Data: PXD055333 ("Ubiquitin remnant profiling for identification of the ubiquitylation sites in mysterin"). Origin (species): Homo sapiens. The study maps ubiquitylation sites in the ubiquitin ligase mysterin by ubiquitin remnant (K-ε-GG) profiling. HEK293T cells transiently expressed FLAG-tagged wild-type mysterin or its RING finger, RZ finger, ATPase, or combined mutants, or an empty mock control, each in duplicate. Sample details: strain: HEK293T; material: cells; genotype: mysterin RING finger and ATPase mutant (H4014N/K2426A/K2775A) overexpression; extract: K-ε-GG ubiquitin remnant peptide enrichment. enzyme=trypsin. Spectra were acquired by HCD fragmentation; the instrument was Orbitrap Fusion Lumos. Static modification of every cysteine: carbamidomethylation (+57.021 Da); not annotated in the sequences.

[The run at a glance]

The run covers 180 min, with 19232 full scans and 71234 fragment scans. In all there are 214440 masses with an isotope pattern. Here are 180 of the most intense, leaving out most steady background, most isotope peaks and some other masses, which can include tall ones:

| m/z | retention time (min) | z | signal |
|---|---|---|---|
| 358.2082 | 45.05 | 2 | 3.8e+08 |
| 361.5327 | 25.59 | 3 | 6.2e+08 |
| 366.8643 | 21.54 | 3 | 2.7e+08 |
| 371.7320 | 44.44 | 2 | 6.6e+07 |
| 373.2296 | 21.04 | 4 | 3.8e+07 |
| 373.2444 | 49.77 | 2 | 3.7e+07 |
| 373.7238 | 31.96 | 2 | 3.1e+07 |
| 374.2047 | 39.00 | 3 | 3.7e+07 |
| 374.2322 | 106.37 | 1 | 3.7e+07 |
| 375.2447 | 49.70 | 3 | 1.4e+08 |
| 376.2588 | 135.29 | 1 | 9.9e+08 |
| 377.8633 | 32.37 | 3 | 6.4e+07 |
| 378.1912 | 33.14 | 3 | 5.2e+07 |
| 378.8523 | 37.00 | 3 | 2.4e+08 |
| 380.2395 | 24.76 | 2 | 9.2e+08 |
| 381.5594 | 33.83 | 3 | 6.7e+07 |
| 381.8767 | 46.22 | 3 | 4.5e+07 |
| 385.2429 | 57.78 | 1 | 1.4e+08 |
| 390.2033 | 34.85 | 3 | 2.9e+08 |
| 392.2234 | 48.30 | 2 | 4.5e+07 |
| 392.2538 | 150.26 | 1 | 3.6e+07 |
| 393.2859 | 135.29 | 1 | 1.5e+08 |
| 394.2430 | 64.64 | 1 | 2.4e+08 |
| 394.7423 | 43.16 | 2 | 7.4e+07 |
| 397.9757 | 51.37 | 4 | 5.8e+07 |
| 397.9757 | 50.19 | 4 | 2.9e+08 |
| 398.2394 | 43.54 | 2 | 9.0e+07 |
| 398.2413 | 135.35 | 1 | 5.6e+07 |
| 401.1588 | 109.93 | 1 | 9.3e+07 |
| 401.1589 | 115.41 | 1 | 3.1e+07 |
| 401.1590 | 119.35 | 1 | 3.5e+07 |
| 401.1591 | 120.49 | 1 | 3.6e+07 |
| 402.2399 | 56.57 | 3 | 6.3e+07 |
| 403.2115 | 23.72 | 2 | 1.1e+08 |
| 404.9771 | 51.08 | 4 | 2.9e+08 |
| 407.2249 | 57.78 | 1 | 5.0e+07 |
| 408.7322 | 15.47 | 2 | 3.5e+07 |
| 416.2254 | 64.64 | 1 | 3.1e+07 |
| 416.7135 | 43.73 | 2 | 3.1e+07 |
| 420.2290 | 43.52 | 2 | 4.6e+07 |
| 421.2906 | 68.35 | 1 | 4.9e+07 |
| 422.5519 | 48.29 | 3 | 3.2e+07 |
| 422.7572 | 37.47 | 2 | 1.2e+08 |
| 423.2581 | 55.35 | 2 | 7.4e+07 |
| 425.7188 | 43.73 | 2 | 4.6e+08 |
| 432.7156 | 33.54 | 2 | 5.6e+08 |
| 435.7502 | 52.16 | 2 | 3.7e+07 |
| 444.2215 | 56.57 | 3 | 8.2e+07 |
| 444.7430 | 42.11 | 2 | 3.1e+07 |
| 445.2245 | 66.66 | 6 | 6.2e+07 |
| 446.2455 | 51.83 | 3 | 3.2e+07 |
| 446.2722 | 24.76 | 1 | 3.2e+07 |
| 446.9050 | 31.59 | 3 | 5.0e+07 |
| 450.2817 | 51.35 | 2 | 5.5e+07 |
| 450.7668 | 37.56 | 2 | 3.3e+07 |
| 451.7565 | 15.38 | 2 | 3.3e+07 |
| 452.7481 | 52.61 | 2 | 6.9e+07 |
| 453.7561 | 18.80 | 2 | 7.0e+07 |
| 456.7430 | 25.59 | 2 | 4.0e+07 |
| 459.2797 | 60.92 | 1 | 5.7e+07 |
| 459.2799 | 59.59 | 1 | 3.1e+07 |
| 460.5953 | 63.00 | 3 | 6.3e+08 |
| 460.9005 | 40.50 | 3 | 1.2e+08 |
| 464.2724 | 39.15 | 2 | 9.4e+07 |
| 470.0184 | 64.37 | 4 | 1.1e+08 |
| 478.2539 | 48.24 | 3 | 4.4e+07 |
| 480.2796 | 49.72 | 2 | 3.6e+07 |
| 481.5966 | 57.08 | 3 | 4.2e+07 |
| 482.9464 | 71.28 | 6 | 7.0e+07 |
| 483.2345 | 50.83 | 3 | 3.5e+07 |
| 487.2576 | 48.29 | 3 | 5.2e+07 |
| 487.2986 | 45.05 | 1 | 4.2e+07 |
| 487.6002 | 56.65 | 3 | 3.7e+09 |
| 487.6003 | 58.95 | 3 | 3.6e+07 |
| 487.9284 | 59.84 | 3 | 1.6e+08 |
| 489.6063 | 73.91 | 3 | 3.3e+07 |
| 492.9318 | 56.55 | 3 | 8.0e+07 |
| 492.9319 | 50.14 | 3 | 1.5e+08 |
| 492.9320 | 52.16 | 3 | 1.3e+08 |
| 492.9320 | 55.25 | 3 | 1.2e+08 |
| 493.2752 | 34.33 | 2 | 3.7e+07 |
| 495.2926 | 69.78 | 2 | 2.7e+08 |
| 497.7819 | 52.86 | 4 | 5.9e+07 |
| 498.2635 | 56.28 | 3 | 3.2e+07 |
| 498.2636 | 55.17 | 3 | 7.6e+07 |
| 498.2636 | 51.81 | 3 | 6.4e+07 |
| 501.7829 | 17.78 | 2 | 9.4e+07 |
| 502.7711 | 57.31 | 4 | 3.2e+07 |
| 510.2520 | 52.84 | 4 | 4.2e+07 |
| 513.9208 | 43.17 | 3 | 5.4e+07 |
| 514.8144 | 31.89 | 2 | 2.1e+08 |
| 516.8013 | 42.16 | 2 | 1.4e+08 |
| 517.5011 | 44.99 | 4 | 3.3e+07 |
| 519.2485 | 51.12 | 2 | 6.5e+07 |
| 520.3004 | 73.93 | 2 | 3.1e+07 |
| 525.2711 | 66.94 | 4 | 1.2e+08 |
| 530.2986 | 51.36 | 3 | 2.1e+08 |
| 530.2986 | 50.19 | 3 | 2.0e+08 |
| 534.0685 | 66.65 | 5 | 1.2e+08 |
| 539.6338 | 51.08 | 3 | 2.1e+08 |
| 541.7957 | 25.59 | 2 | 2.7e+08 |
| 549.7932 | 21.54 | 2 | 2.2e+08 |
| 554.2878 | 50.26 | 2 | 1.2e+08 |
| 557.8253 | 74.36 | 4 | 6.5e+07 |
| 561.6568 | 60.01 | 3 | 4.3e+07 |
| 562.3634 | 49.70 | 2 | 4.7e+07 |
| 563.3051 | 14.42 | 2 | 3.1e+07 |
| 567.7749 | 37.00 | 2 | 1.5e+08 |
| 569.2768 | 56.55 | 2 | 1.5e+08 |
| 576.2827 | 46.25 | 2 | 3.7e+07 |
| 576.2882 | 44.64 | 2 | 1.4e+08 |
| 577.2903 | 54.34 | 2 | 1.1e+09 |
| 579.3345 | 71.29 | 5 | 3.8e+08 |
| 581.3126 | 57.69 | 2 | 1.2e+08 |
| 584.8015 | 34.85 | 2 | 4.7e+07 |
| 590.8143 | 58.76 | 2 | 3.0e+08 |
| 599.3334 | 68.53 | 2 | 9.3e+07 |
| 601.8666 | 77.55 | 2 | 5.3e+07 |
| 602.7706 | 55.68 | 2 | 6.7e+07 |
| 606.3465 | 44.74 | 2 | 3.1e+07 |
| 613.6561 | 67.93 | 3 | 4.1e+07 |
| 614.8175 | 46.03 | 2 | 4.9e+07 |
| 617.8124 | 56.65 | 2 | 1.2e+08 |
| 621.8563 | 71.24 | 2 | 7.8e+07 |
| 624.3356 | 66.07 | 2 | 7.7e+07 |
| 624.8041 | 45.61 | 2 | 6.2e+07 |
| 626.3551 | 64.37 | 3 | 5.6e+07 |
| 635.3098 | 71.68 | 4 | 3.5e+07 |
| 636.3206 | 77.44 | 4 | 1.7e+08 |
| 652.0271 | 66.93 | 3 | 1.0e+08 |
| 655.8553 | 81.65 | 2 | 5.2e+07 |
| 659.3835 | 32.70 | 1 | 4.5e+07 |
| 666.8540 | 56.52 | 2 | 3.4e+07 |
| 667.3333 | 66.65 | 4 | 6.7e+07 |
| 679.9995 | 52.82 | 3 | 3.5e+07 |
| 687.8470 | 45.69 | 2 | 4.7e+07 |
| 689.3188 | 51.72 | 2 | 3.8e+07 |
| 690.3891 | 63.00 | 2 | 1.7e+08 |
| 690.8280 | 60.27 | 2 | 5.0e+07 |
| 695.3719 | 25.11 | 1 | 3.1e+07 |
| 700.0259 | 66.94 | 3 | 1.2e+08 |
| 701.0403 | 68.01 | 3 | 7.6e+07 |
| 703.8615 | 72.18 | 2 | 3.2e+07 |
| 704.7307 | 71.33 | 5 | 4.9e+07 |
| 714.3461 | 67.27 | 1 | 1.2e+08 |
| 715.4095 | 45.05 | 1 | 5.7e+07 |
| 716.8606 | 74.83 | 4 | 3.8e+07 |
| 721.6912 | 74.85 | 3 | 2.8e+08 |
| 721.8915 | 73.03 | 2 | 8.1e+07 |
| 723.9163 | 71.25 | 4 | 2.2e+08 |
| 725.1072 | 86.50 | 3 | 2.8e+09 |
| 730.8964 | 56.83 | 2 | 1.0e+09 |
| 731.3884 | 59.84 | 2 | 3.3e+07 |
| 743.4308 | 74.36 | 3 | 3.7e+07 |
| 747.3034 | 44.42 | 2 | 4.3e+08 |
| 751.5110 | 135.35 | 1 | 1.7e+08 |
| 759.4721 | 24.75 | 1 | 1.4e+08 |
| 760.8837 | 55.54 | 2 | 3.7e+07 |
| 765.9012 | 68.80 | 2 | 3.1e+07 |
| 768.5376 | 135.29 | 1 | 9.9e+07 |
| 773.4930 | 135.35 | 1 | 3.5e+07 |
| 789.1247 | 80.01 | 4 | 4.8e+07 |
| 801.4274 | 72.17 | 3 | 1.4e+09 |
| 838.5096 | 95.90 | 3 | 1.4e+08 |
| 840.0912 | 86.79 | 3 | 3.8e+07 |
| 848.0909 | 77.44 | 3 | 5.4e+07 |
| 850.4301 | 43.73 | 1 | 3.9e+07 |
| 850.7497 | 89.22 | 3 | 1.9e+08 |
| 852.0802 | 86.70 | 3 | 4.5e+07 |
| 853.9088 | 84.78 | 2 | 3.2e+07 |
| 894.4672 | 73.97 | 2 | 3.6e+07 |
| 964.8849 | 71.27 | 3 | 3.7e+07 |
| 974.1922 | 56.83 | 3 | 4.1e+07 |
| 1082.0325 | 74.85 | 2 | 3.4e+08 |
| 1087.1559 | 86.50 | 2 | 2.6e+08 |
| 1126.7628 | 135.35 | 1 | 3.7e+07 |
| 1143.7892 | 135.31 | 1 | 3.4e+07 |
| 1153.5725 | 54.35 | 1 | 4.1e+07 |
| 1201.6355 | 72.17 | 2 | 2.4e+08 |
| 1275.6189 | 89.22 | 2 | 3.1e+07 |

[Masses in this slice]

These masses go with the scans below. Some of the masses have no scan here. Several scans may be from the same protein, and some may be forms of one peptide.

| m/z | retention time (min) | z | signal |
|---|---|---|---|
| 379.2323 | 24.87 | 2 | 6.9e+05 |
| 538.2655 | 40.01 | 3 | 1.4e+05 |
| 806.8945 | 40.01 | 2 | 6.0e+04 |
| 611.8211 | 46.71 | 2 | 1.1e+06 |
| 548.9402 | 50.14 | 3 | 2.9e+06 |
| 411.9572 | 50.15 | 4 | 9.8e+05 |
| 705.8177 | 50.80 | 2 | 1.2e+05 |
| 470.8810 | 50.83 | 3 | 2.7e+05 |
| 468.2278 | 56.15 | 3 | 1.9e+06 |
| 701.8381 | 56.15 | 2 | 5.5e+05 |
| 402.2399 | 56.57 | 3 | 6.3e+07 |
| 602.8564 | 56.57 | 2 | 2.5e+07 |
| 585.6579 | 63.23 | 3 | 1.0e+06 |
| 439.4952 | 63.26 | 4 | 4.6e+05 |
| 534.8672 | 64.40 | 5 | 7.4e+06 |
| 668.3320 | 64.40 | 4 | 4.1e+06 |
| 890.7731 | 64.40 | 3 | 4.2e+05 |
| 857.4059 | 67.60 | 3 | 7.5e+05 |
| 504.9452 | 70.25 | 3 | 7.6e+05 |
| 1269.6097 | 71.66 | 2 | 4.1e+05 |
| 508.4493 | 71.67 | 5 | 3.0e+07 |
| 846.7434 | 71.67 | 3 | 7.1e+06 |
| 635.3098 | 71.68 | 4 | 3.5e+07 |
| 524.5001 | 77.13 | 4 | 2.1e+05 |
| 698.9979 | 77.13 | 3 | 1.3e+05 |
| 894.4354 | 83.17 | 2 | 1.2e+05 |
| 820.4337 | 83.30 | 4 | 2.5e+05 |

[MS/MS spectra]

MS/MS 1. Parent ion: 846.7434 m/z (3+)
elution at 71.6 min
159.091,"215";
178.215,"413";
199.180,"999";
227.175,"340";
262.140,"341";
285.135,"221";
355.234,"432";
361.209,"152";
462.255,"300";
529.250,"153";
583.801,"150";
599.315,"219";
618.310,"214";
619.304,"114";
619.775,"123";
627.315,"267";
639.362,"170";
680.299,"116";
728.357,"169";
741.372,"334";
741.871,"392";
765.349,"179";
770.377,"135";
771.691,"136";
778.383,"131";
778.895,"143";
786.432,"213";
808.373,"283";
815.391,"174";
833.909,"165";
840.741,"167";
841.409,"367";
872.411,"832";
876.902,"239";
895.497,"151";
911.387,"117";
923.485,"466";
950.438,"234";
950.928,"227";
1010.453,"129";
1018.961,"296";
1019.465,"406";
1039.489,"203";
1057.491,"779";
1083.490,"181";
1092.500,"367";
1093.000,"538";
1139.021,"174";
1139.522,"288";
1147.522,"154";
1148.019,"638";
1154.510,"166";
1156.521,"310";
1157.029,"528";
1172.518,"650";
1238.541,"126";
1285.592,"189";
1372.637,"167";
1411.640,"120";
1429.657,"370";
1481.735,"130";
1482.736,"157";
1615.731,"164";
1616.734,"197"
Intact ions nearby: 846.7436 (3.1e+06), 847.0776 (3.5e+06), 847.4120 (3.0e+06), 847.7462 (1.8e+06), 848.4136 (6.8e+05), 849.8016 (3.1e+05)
Call: LIQFHFHWGSLDGQGSEHTVDK (near certain)
From: Carbonic anhydrase 2 (CA2, P00918)
Peak labels:
immonium W: 159.091
a2: 199.180
b2: 227.175
y2: 262.140
internal FH: 285.135
b3: 355.234
y3: 361.209
y4: 462.255
y10^2: 529.250
b9^2: 583.801
y5: 599.315
b10-H2O^2: 618.310
b10^2: 627.315
b5: 639.362
y6: 728.357
b12^2: 741.372
b12^2 M+1: 741.871
b6: 786.432
y15^2: 808.373
y7: 815.391
b14^2: 833.909
p-H2O^3: 840.741
y8: 872.411
y16^2: 876.902
a7: 895.497
b7: 923.485
y17^2: 950.438
y18-NH3^2: 1010.453
y18^2: 1018.961
y18^2 M+1: 1019.465
y10-H2O: 1039.489
y10: 1057.491
y19-H2O^2: 1083.490
y19^2: 1092.500
y19^2 M+1: 1093.000
y20-H2O^2: 1147.522
y20-NH3^2: 1148.019
y11-H2O: 1154.510
y20^2: 1156.521
y20^2 M+1: 1157.029
y11: 1172.518
y12: 1285.592
y13: 1372.637
y14-H2O: 1411.640
y14: 1429.657
b12: 1481.735
b12 M+1: 1482.736
y15: 1615.731
y15 M+1: 1616.734

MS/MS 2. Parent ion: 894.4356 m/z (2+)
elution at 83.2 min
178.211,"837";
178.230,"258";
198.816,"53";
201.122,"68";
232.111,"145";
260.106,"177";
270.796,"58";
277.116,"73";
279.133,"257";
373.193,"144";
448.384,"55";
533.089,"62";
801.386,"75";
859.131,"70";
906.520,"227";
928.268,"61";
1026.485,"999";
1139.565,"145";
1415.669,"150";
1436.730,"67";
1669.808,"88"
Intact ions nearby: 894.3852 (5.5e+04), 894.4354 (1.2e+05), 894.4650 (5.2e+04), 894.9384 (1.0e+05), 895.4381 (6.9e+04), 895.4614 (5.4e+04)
Call: CVIFEIPGAPDDEAVR (very likely)
From: Splicing factor 45 (RBM17, Q96I25)
Peak labels:
a2: 232.111
b2: 260.106
internal FE: 277.116
b3: 373.193
y7: 801.386
y10: 1026.485
y11: 1139.565
y13: 1415.669

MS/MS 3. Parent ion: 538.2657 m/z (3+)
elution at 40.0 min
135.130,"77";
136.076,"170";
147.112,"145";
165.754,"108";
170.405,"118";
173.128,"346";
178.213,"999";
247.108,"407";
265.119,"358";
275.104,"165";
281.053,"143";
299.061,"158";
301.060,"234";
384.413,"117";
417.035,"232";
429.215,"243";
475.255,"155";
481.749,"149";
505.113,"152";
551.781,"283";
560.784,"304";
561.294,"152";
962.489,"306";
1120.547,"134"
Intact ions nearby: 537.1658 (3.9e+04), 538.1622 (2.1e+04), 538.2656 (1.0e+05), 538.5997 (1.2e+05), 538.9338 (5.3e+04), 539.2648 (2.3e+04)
Call: EYSIGTGSTK[+114.0429]QEAK (very likely)
From: Interferon-induced, double-stranded RNA-activated protein kinase (EIF2AK2, P19525)
Peak labels:
immonium Y: 136.076
y1: 147.112
a2: 265.119
b2-H2O: 275.104
y4: 475.255
y8^2: 481.749
y10-H2O^2: 551.781
y10^2: 560.784
y8: 962.489
y10: 1120.547

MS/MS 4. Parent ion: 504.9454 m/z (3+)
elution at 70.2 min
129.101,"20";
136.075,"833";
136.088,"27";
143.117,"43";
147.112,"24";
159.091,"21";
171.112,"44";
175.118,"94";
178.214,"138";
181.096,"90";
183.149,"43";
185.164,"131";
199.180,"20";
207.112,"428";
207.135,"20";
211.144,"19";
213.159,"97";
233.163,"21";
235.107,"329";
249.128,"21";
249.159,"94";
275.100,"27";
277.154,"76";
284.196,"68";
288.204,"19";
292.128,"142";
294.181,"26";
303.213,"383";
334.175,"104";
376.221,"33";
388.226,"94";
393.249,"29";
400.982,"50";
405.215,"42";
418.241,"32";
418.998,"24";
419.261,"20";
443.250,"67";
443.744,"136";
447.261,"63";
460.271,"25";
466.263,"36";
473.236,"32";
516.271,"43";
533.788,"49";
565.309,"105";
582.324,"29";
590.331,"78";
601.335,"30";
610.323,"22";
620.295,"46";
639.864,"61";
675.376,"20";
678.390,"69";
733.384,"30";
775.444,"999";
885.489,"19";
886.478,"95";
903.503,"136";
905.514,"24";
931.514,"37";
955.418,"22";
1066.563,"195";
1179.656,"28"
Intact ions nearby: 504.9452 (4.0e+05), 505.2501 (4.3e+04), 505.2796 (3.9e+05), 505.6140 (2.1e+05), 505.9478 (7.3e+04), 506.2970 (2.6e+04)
Call: YAVLYQPLFDKR (near certain)
From: Nucleosome assembly protein 1-like 1 (NAP1L1, P55209)
Peak labels:
immonium Y: 136.075
internal AV-CO: 143.117
internal AV: 171.112
y1: 175.118
internal PL-CO: 183.149
internal VL-CO: 185.164
a2: 207.112
internal PL: 211.144
internal VL: 213.159
b2: 235.107
internal LY-CO: 249.159
internal LY: 277.154
internal AVL: 284.196
internal YQ: 292.128
y2: 303.213
b3: 334.175
internal VLY: 376.221
y6^2: 388.226
internal LYQ: 405.215
y3: 418.241
y7-H2O^2: 443.250
y7-NH3^2: 443.744
b4: 447.261
internal PLFD: 473.236
y8^2: 533.788
y4: 565.309
a5: 582.324
y9^2: 590.331
internal PLFDK: 601.335
b5: 610.323
y10^2: 639.864
y11^2: 675.376
y5: 678.390
y6: 775.444
y7-H2O: 885.489
y7-NH3: 886.478
y7: 903.503
y8: 1066.563
y9: 1179.656

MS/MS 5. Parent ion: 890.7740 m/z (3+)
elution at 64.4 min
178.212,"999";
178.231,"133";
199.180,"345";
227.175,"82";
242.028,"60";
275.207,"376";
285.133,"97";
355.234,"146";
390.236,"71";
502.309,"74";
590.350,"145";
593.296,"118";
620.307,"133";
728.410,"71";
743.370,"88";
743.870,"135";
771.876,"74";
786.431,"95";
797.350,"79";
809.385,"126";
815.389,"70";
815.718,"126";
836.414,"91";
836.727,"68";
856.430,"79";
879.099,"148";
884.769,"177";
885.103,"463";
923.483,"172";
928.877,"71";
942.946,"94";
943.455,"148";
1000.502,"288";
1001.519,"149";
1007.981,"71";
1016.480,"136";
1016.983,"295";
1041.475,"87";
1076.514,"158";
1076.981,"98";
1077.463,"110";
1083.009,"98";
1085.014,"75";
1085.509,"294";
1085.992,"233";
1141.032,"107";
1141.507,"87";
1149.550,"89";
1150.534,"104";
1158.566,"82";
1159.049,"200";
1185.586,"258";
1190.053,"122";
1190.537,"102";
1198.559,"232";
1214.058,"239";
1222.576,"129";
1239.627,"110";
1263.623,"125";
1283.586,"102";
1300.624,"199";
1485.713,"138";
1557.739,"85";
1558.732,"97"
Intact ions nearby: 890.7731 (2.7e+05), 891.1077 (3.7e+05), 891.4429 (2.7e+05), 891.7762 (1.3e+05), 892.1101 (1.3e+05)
Compared with scan 1, the neutral mass is about 132.09 Da heavier. Recurring here: scan 1's b2, b3, b6 and b7. Shifted by that mass, divided by the ion's charge: scan 1's y16^2 to 942.946 (y17^2 here), y17^2 to 1016.480 (y18^2 here), y18^2 to 1085.014 (y19^2 here), y20^2 to 1222.576 (y21^2 here).
Call: LIQFHFHW[+3.9949]GSLDGQGSEHTVDKK (very likely)
From: Carbonic anhydrase 2 (CA2, P00918)
Peak labels:
a2: 199.180
b2: 227.175
y2: 275.207
internal FH: 285.133
b3: 355.234
y3: 390.236
b4: 502.309
y5: 590.350
y11^2: 593.296
b10-H2O^2: 620.307
b12^2: 743.370
b12^2 M+1: 743.870
b13^2: 771.876
b6: 786.431
y21^3: 815.389
y21^3 M+1: 815.718
p-H2O^3: 884.769
p-NH3^3: 885.103
b7: 923.483
y17^2: 942.946
y17^2 M+1: 943.455
y9: 1000.502
y18-NH3^2: 1007.981
y18^2: 1016.480
y18^2 M+1: 1016.983
b19-NH3^2: 1083.009
y19^2: 1085.014
b20^2: 1141.032
y20-H2O^2: 1149.550
y11: 1185.586
b21-NH3^2: 1190.053
b21^2: 1198.559
y21-NH3^2: 1214.058
y21^2: 1222.576
y12-NH3: 1283.586
y12: 1300.624
b12: 1485.713
y15: 1557.739
y15 M+1: 1558.732

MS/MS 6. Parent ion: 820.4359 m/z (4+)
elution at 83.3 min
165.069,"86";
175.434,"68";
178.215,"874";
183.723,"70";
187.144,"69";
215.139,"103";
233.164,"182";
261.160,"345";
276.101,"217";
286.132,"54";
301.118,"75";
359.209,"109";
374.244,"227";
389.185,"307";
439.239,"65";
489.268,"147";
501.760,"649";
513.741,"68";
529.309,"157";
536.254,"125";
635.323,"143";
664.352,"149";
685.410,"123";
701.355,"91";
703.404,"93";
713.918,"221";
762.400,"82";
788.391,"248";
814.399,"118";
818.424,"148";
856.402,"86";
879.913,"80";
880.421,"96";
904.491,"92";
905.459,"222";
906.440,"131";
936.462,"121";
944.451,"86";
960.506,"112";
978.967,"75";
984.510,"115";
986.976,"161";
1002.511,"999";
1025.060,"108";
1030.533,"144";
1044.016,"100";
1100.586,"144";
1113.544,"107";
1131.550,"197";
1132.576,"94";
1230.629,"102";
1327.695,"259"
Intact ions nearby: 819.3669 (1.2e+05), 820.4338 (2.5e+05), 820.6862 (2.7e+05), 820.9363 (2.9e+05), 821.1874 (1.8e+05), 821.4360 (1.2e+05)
Call: GGM[+15.9949]QIFVKTLTGK[+114.0429]TITLEVEPSDTIENVK (likely) or GGM[+15.9949]QIFVK[+114.0429]TLTGKTITLEVEPSDTIENVK (long shot)
From: Polyubiquitin-C (UBC, P0CG48) (or a close relative)
Peak labels, assuming the first:
internal M[+15.9949]QI: 389.185
b8^2: 439.239
y4: 489.268
y9^2: 501.760
internal M[+15.9949]QIF: 536.254
y6: 703.404
y7: 818.424
y8: 905.459
b9-H2O: 960.506
y9-H2O: 984.510
y9: 1002.511
b18^2: 1025.060
y10-H2O: 1113.544
y10: 1131.550
y11: 1230.629

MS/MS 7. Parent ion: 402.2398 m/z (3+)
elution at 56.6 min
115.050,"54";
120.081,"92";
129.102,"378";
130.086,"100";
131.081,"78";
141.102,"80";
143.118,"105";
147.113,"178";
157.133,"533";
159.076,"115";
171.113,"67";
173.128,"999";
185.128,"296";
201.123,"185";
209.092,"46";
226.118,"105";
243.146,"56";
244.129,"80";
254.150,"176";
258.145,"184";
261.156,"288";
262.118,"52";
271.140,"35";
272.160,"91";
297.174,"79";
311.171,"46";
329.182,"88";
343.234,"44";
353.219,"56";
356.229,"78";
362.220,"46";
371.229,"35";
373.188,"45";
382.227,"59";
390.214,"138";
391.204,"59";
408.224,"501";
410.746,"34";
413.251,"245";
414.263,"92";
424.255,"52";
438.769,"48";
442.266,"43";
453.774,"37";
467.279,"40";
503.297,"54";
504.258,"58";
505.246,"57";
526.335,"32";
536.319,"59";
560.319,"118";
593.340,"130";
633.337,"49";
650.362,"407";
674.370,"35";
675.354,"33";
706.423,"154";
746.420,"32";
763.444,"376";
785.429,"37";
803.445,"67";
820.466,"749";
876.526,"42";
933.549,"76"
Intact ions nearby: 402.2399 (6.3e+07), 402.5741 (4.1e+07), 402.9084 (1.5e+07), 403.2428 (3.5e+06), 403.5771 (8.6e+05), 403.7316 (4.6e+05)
Call: LASLGLK[+114.0429]FNK (near certain)
From: Serine/threonine-protein phosphatase PGAM5, mitochondrial (PGAM5, Q96HS1)
Peak labels:
immonium F: 120.081
y1-H2O: 129.102
y1-NH3: 130.086
y2^2: 131.081
internal LG-CO: 143.118
y1: 147.113
a2: 157.133
internal AS: 159.076
internal LG: 171.113
internal SL-CO: 173.128
b2: 185.128
internal SL: 201.123
y2-H2O: 243.146
y2-NH3: 244.129
b3-H2O: 254.150
internal SLG: 258.145
y2: 261.156
internal FN: 262.118
b3: 272.160
internal ASLG: 329.182
internal LK[+114.0429]: 356.229
internal SLGL: 371.229
y5^2: 382.227
y3-H2O: 390.214
y3: 408.224
internal GLK[+114.0429]: 413.251
b5-H2O: 424.255
b5: 442.266
y7^2: 467.279
internal LK[+114.0429]F: 503.297
internal K[+114.0429]FN: 504.258
internal LGLK[+114.0429]: 526.335
internal GLK[+114.0429]F: 560.319
y4-NH3: 633.337
y4: 650.362
y5-NH3: 746.420
y5: 763.444
y6-NH3: 803.445
y6: 820.466
y7: 933.549

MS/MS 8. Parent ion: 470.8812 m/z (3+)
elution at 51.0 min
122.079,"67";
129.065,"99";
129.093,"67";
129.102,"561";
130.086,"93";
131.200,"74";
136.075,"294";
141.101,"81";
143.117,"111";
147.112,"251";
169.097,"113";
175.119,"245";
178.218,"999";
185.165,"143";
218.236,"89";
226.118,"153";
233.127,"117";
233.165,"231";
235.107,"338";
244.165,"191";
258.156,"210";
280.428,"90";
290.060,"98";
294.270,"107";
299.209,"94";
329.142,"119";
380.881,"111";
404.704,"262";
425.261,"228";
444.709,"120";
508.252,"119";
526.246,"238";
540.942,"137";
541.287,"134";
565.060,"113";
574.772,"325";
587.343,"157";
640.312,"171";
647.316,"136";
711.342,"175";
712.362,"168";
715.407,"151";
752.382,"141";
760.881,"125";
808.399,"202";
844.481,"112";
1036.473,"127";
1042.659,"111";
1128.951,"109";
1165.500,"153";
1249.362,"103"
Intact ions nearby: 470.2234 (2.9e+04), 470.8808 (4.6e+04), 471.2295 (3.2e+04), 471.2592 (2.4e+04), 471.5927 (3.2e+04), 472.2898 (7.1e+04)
Call: DFPYEEDSRPR (very likely)
From: Splicing factor 45 (RBM17, Q96I25)
Peak labels:
immonium Y: 136.075
y1: 175.119
a2: 235.107
y4^2: 258.156
y7^2: 444.709
y8^2: 526.246
y9^2: 574.772

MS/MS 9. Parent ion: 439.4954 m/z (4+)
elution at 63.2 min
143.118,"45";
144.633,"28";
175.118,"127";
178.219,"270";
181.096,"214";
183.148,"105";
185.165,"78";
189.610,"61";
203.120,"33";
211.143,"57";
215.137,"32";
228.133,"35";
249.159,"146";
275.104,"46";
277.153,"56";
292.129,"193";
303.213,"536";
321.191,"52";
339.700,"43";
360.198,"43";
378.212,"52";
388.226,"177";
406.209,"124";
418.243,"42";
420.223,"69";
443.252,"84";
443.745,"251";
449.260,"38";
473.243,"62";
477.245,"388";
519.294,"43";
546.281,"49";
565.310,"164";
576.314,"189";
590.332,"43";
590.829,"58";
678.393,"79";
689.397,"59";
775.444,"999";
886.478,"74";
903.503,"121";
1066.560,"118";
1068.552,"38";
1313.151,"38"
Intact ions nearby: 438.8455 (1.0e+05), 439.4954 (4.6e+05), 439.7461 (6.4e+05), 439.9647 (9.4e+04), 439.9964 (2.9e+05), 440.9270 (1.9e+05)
Compared with scan 4, this peptide measures about 242.14 Da heavier. The peaks in common include that scan's y3, y4, y5, y6, y6^2, y7, y8 and y9^2. Shifted by that mass: that scan's b2 to 477.245 (b3 here), b3 to 576.314 (b4 here), b4 to 689.397 (b5 here).
Call: K[+114.0429]YAVLYQPLFDKR (near certain)
From: Nucleosome assembly protein 1-like 1 (NAP1L1, P55209)
Peak labels:
y1: 175.118
internal PL-CO: 183.148
internal PL: 211.143
internal LY-CO: 249.159
internal LY: 277.153
internal YQ: 292.129
y2: 303.213
y5^2: 339.700
a2: 378.212
y6^2: 388.226
b2: 406.209
y3: 418.243
y7-H2O^2: 443.252
y7-NH3^2: 443.745
internal PLFD: 473.243
b3: 477.245
y4: 565.310
b4: 576.314
y9^2: 590.332
y9^2 M+1: 590.829
y5: 678.393
b5: 689.397
y6: 775.444
y7-NH3: 886.478
y7: 903.503
y8: 1066.560

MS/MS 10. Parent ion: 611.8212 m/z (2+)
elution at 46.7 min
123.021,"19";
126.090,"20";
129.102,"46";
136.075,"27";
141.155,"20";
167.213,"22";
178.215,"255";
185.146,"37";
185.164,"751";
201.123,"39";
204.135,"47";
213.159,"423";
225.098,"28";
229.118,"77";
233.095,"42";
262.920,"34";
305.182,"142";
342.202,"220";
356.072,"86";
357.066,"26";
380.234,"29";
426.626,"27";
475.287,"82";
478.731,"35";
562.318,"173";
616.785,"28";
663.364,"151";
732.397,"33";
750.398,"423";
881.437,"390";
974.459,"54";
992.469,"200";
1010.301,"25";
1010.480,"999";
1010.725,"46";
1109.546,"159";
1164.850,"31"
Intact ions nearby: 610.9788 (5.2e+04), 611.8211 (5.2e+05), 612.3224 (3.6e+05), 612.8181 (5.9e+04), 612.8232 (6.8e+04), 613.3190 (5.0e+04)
Call: no reliable match

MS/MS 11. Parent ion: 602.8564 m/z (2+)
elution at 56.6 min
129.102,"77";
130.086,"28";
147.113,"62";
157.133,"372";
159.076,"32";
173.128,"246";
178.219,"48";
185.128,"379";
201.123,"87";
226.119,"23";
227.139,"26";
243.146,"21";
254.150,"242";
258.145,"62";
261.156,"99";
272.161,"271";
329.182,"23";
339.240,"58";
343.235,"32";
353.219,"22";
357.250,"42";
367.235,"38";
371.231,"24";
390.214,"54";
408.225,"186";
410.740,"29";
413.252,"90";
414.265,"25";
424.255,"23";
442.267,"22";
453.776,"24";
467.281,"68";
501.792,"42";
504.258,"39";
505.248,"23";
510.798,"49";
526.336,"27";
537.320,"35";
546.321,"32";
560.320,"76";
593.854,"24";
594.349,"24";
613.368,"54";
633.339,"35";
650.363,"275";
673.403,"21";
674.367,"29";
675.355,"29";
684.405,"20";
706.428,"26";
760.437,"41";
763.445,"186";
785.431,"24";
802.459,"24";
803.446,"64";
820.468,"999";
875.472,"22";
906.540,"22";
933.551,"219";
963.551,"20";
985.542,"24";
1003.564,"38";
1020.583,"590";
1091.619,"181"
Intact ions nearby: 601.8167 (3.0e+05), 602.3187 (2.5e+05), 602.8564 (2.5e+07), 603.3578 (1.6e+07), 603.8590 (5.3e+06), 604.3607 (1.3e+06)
Same neutral mass as scan 7, at another charge and at about the same time. Recurring here: that scan's y1, y2, y3, y4, y5, y6, y7 and y7^2.
Call: LASLGLK[+114.0429]FNK (near certain)
From: Serine/threonine-protein phosphatase PGAM5, mitochondrial (PGAM5, Q96HS1)
Peak labels:
y1-H2O: 129.102
y1-NH3: 130.086
y1: 147.113
a2: 157.133
internal AS: 159.076
internal SL-CO: 173.128
b2: 185.128
internal SL: 201.123
y2-H2O: 243.146
b3-H2O: 254.150
internal SLG: 258.145
y2: 261.156
b3: 272.161
internal ASLG: 329.182
b4-H2O: 367.235
internal SLGL: 371.231
y3-H2O: 390.214
y3: 408.225
y6^2: 410.740
internal GLK[+114.0429]: 413.252
b5-H2O: 424.255
b5: 442.267
y7^2: 467.281
y8-H2O^2: 501.792
internal K[+114.0429]FN: 504.258
y8^2: 510.798
internal LGLK[+114.0429]: 526.336
y9^2: 546.321
internal GLK[+114.0429]F: 560.320
p-H2O^2: 593.854
p-NH3^2: 594.349
y4-NH3: 633.339
y4: 650.363
y5: 763.445
y6-NH3: 803.446
y6: 820.468
y7: 933.551
y8-NH3: 1003.564
y8: 1020.583
y9: 1091.619

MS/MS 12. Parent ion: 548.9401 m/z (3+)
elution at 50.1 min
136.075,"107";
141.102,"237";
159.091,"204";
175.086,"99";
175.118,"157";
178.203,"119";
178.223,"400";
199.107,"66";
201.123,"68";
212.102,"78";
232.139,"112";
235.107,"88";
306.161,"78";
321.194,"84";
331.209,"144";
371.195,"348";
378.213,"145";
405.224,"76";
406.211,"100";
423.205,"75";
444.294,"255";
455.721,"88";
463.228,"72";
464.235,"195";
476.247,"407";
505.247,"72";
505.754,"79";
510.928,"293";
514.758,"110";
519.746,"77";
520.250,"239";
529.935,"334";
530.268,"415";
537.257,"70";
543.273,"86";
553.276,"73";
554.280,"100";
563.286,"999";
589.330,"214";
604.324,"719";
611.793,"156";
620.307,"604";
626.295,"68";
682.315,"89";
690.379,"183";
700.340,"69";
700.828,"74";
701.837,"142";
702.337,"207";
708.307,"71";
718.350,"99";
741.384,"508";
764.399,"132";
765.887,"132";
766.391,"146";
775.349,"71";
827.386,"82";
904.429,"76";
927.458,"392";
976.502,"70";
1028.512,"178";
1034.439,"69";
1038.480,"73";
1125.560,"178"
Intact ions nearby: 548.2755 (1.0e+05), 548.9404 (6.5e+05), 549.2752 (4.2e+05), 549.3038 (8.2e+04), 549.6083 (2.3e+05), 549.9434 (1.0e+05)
Call: K[+114.0429]YNPTWHCIVGR (near certain)
From: Dynein light chain 1, cytoplasmic (DYNLL1, P63167) (or a close relative)
Peak labels:
immonium Y: 136.075
immonium W: 159.091
y1: 175.118
internal PT: 199.107
internal NP: 212.102
y2: 232.139
y3: 331.209
y6^2: 371.195
a2: 378.213
b2: 406.211
y4: 444.294
y7-NH3^2: 455.721
y7^2: 464.235
y8-H2O^2: 505.754
y8^2: 514.758
b3: 520.250
p-NH3^3: 543.273
y9-H2O^2: 554.280
y9^2: 563.286
y5: 604.324
y10-NH3^2: 611.793
y10^2: 620.307
b5-H2O: 700.340
y11^2: 701.837
y11^2 M+1: 702.337
b5: 718.350
y6: 741.384
b6: 904.429
y7: 927.458
y8: 1028.512
y9: 1125.560

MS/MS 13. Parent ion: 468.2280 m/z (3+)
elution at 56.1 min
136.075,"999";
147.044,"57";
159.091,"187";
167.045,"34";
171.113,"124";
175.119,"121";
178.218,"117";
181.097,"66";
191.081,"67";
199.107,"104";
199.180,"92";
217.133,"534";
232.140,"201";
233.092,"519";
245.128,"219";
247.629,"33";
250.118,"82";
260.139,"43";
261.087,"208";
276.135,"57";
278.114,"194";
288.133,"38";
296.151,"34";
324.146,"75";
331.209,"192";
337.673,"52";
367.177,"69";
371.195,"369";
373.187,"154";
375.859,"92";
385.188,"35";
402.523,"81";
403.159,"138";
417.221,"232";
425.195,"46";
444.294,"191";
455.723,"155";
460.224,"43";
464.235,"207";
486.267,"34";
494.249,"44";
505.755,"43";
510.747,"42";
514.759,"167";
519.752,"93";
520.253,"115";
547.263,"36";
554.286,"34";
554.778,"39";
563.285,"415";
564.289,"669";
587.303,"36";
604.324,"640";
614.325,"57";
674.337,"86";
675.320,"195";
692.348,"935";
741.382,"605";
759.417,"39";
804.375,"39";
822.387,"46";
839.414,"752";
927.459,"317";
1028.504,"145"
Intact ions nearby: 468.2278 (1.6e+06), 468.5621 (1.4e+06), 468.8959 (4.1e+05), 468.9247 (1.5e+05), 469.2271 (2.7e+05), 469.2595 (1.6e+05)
Relative to scan 12, this peptide measures about 242.14 Da lighter. The peaks in common include scan 12's y5, y6, y6^2, y7, y7^2, y8, y8^2 and y9^2. Shifted by that mass: that scan's b3 to 278.114 (b2 here).
Call: YNPTWHCIVGR (near certain)
From: Dynein light chain 1, cytoplasmic (DYNLL1, P63167) (or a close relative)
Peak labels:
immonium Y: 136.075
immonium W: 159.091
internal PT-CO: 171.113
y1: 175.119
internal PT-H2O: 181.097
internal PT: 199.107
y2: 232.140
a2: 250.118
internal TW-CO: 260.139
b2-NH3: 261.087
b2: 278.114
internal TW: 288.133
internal WH-CO: 296.151
internal WH: 324.146
y3: 331.209
internal PTW-H2O: 367.177
y6^2: 371.195
y9^3: 375.859
internal PTW: 385.188
internal TWH: 425.195
y4: 444.294
y7-NH3^2: 455.723
y7^2: 464.235
y8-H2O^2: 505.755
y8^2: 514.759
y9-H2O^2: 554.286
y9^2: 563.285
y5-NH3: 587.303
y5: 604.324
y6: 741.382
y7: 927.459
y8: 1028.504

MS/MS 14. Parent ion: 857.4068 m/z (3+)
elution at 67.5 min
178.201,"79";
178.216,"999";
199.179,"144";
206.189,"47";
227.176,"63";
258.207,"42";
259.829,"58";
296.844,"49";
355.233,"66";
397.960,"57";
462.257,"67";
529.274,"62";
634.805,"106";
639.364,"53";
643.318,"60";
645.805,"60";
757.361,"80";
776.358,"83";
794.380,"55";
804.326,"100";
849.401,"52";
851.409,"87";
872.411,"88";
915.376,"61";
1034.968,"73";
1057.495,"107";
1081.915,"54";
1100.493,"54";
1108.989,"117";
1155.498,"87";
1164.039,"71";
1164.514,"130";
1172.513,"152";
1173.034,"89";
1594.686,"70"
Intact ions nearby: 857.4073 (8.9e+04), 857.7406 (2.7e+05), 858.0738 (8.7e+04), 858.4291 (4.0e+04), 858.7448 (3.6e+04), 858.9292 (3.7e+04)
Call: LIQFHFHW[+31.9898]GSLDGQGSEHTVDK (long shot)
From: Carbonic anhydrase 2 (CA2, P00918), if the peptide is right
Peak labels:
a2: 199.179
b2: 227.176
b3: 355.233
y4: 462.257
b10-NH3^2: 634.805
b5: 639.364
b10^2: 643.318
b12^2: 757.361
p-H2O^3: 851.409
y8: 872.411
y18^2: 1034.968
y10: 1057.495
y11-NH3: 1155.498
y11: 1172.513

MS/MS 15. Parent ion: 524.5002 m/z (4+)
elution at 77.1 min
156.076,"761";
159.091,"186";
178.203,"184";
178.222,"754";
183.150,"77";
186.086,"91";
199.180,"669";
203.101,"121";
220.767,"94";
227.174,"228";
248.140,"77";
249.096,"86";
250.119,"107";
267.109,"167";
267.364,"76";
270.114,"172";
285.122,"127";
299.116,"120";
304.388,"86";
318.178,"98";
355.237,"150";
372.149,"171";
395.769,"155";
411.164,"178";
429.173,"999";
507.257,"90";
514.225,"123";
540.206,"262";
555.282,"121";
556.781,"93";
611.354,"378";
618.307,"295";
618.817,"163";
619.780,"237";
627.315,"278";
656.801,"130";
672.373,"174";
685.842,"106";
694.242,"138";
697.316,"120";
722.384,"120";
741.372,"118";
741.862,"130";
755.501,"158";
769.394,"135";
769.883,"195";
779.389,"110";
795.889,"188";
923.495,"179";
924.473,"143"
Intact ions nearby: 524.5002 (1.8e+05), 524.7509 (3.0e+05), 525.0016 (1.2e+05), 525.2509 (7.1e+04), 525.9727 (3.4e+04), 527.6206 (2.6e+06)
Compared with scan 1, this peptide measures about 443.24 Da lighter. Shared peaks include scan 1's b2, b3, b7, b10^2 and b12^2. Moved by the same mass: scan 1's y5 to 156.076 (y1 here), y6 to 285.122 (y2 here), y7 to 372.149 (y3 here), y8 to 429.173 (y4 here).
Call: LIQFHFHWGSLDGQGSEH (near certain)
From: Carbonic anhydrase 2 (CA2, P00918)
Peak labels:
y1: 156.076
immonium W: 159.091
internal GQ: 186.086
a2: 199.180
b2: 227.174
y2-H2O: 267.109
y5-H2O^2: 270.114
y2: 285.122
y6-NH3^2: 299.116
b3: 355.237
y3: 372.149
y4-H2O: 411.164
y4: 429.173
y5-NH3: 540.206
b8^2: 555.282
b10-H2O^2: 618.307
b10^2: 627.315
b12^2: 741.372
b6-NH3: 769.394
b13^2: 769.883
b7: 923.495

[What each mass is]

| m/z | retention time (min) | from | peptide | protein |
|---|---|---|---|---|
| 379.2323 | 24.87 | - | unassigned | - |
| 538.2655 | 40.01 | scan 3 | EYSIGTGSTK[+114.0429]QEAK | EIF2AK2 |
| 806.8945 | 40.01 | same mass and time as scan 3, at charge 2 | EYSIGTGSTK[+114.0429]QEAK | EIF2AK2 |
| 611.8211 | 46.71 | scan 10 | unassigned | - |
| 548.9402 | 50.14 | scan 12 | K[+114.0429]YNPTWHCIVGR | DYNLL1 (or a close relative) |
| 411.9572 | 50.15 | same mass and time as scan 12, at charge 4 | K[+114.0429]YNPTWHCIVGR | DYNLL1 (or a close relative) |
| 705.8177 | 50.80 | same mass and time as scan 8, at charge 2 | DFPYEEDSRPR | RBM17 |
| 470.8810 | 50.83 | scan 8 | DFPYEEDSRPR | RBM17 |
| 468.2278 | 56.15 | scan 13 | YNPTWHCIVGR | DYNLL1 (or a close relative) |
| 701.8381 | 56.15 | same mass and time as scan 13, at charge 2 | YNPTWHCIVGR | DYNLL1 (or a close relative) |
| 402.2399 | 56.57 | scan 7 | LASLGLK[+114.0429]FNK | PGAM5 |
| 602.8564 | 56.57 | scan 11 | LASLGLK[+114.0429]FNK | PGAM5 |
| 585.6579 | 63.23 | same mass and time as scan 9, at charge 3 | K[+114.0429]YAVLYQPLFDKR | NAP1L1 |
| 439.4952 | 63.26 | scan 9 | K[+114.0429]YAVLYQPLFDKR | NAP1L1 |
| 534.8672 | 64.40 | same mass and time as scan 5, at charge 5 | LIQFHFHW[+3.9949]GSLDGQGSEHTVDKK | CA2 |
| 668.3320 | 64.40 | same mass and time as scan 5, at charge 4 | LIQFHFHW[+3.9949]GSLDGQGSEHTVDKK | CA2 |
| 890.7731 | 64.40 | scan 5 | LIQFHFHW[+3.9949]GSLDGQGSEHTVDKK | CA2 |
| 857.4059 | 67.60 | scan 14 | LIQFHFHW[+31.9898]GSLDGQGSEHTVDK (only a guess) | CA2, if the peptide is right |
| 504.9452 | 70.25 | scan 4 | YAVLYQPLFDKR | NAP1L1 |
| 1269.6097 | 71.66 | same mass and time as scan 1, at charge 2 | LIQFHFHWGSLDGQGSEHTVDK | CA2 |
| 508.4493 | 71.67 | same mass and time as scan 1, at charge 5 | LIQFHFHWGSLDGQGSEHTVDK | CA2 |
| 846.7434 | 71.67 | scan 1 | LIQFHFHWGSLDGQGSEHTVDK | CA2 |
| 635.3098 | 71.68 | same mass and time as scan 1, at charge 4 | LIQFHFHWGSLDGQGSEHTVDK | CA2 |
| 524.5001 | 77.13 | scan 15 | LIQFHFHWGSLDGQGSEH | CA2 |
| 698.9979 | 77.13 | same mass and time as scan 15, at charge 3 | LIQFHFHWGSLDGQGSEH | CA2 |
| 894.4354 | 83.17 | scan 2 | CVIFEIPGAPDDEAVR | RBM17 |
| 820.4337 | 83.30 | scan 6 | GGM[+15.9949]QIFVKTLTGK[+114.0429]TITLEVEPSDTIENVK (site uncertain) | UBC (or a close relative) |

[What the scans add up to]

- Scans 1, 5 and 15: 3 peptides of Carbonic anhydrase 2 (CA2, P00918). These scans cover residues 90-112 of its 260 residues. Scan 14 may belong here too.
- Scans 2 and 8: 2 peptides of Splicing factor 45 (RBM17, Q96I25). These scans cover residues 191-201 and 339-354 of its 401 residues.
- Scans 4 and 9: 2 peptides of Nucleosome assembly protein 1-like 1 (NAP1L1, P55209). These scans cover residues 105-117 of its 391 residues.
- Scans 12 and 13: 2 peptides of Dynein light chain 1, cytoplasmic (DYNLL1, P63167). These scans cover residues 49-60 of its 89 residues. Each could also come from a close relative.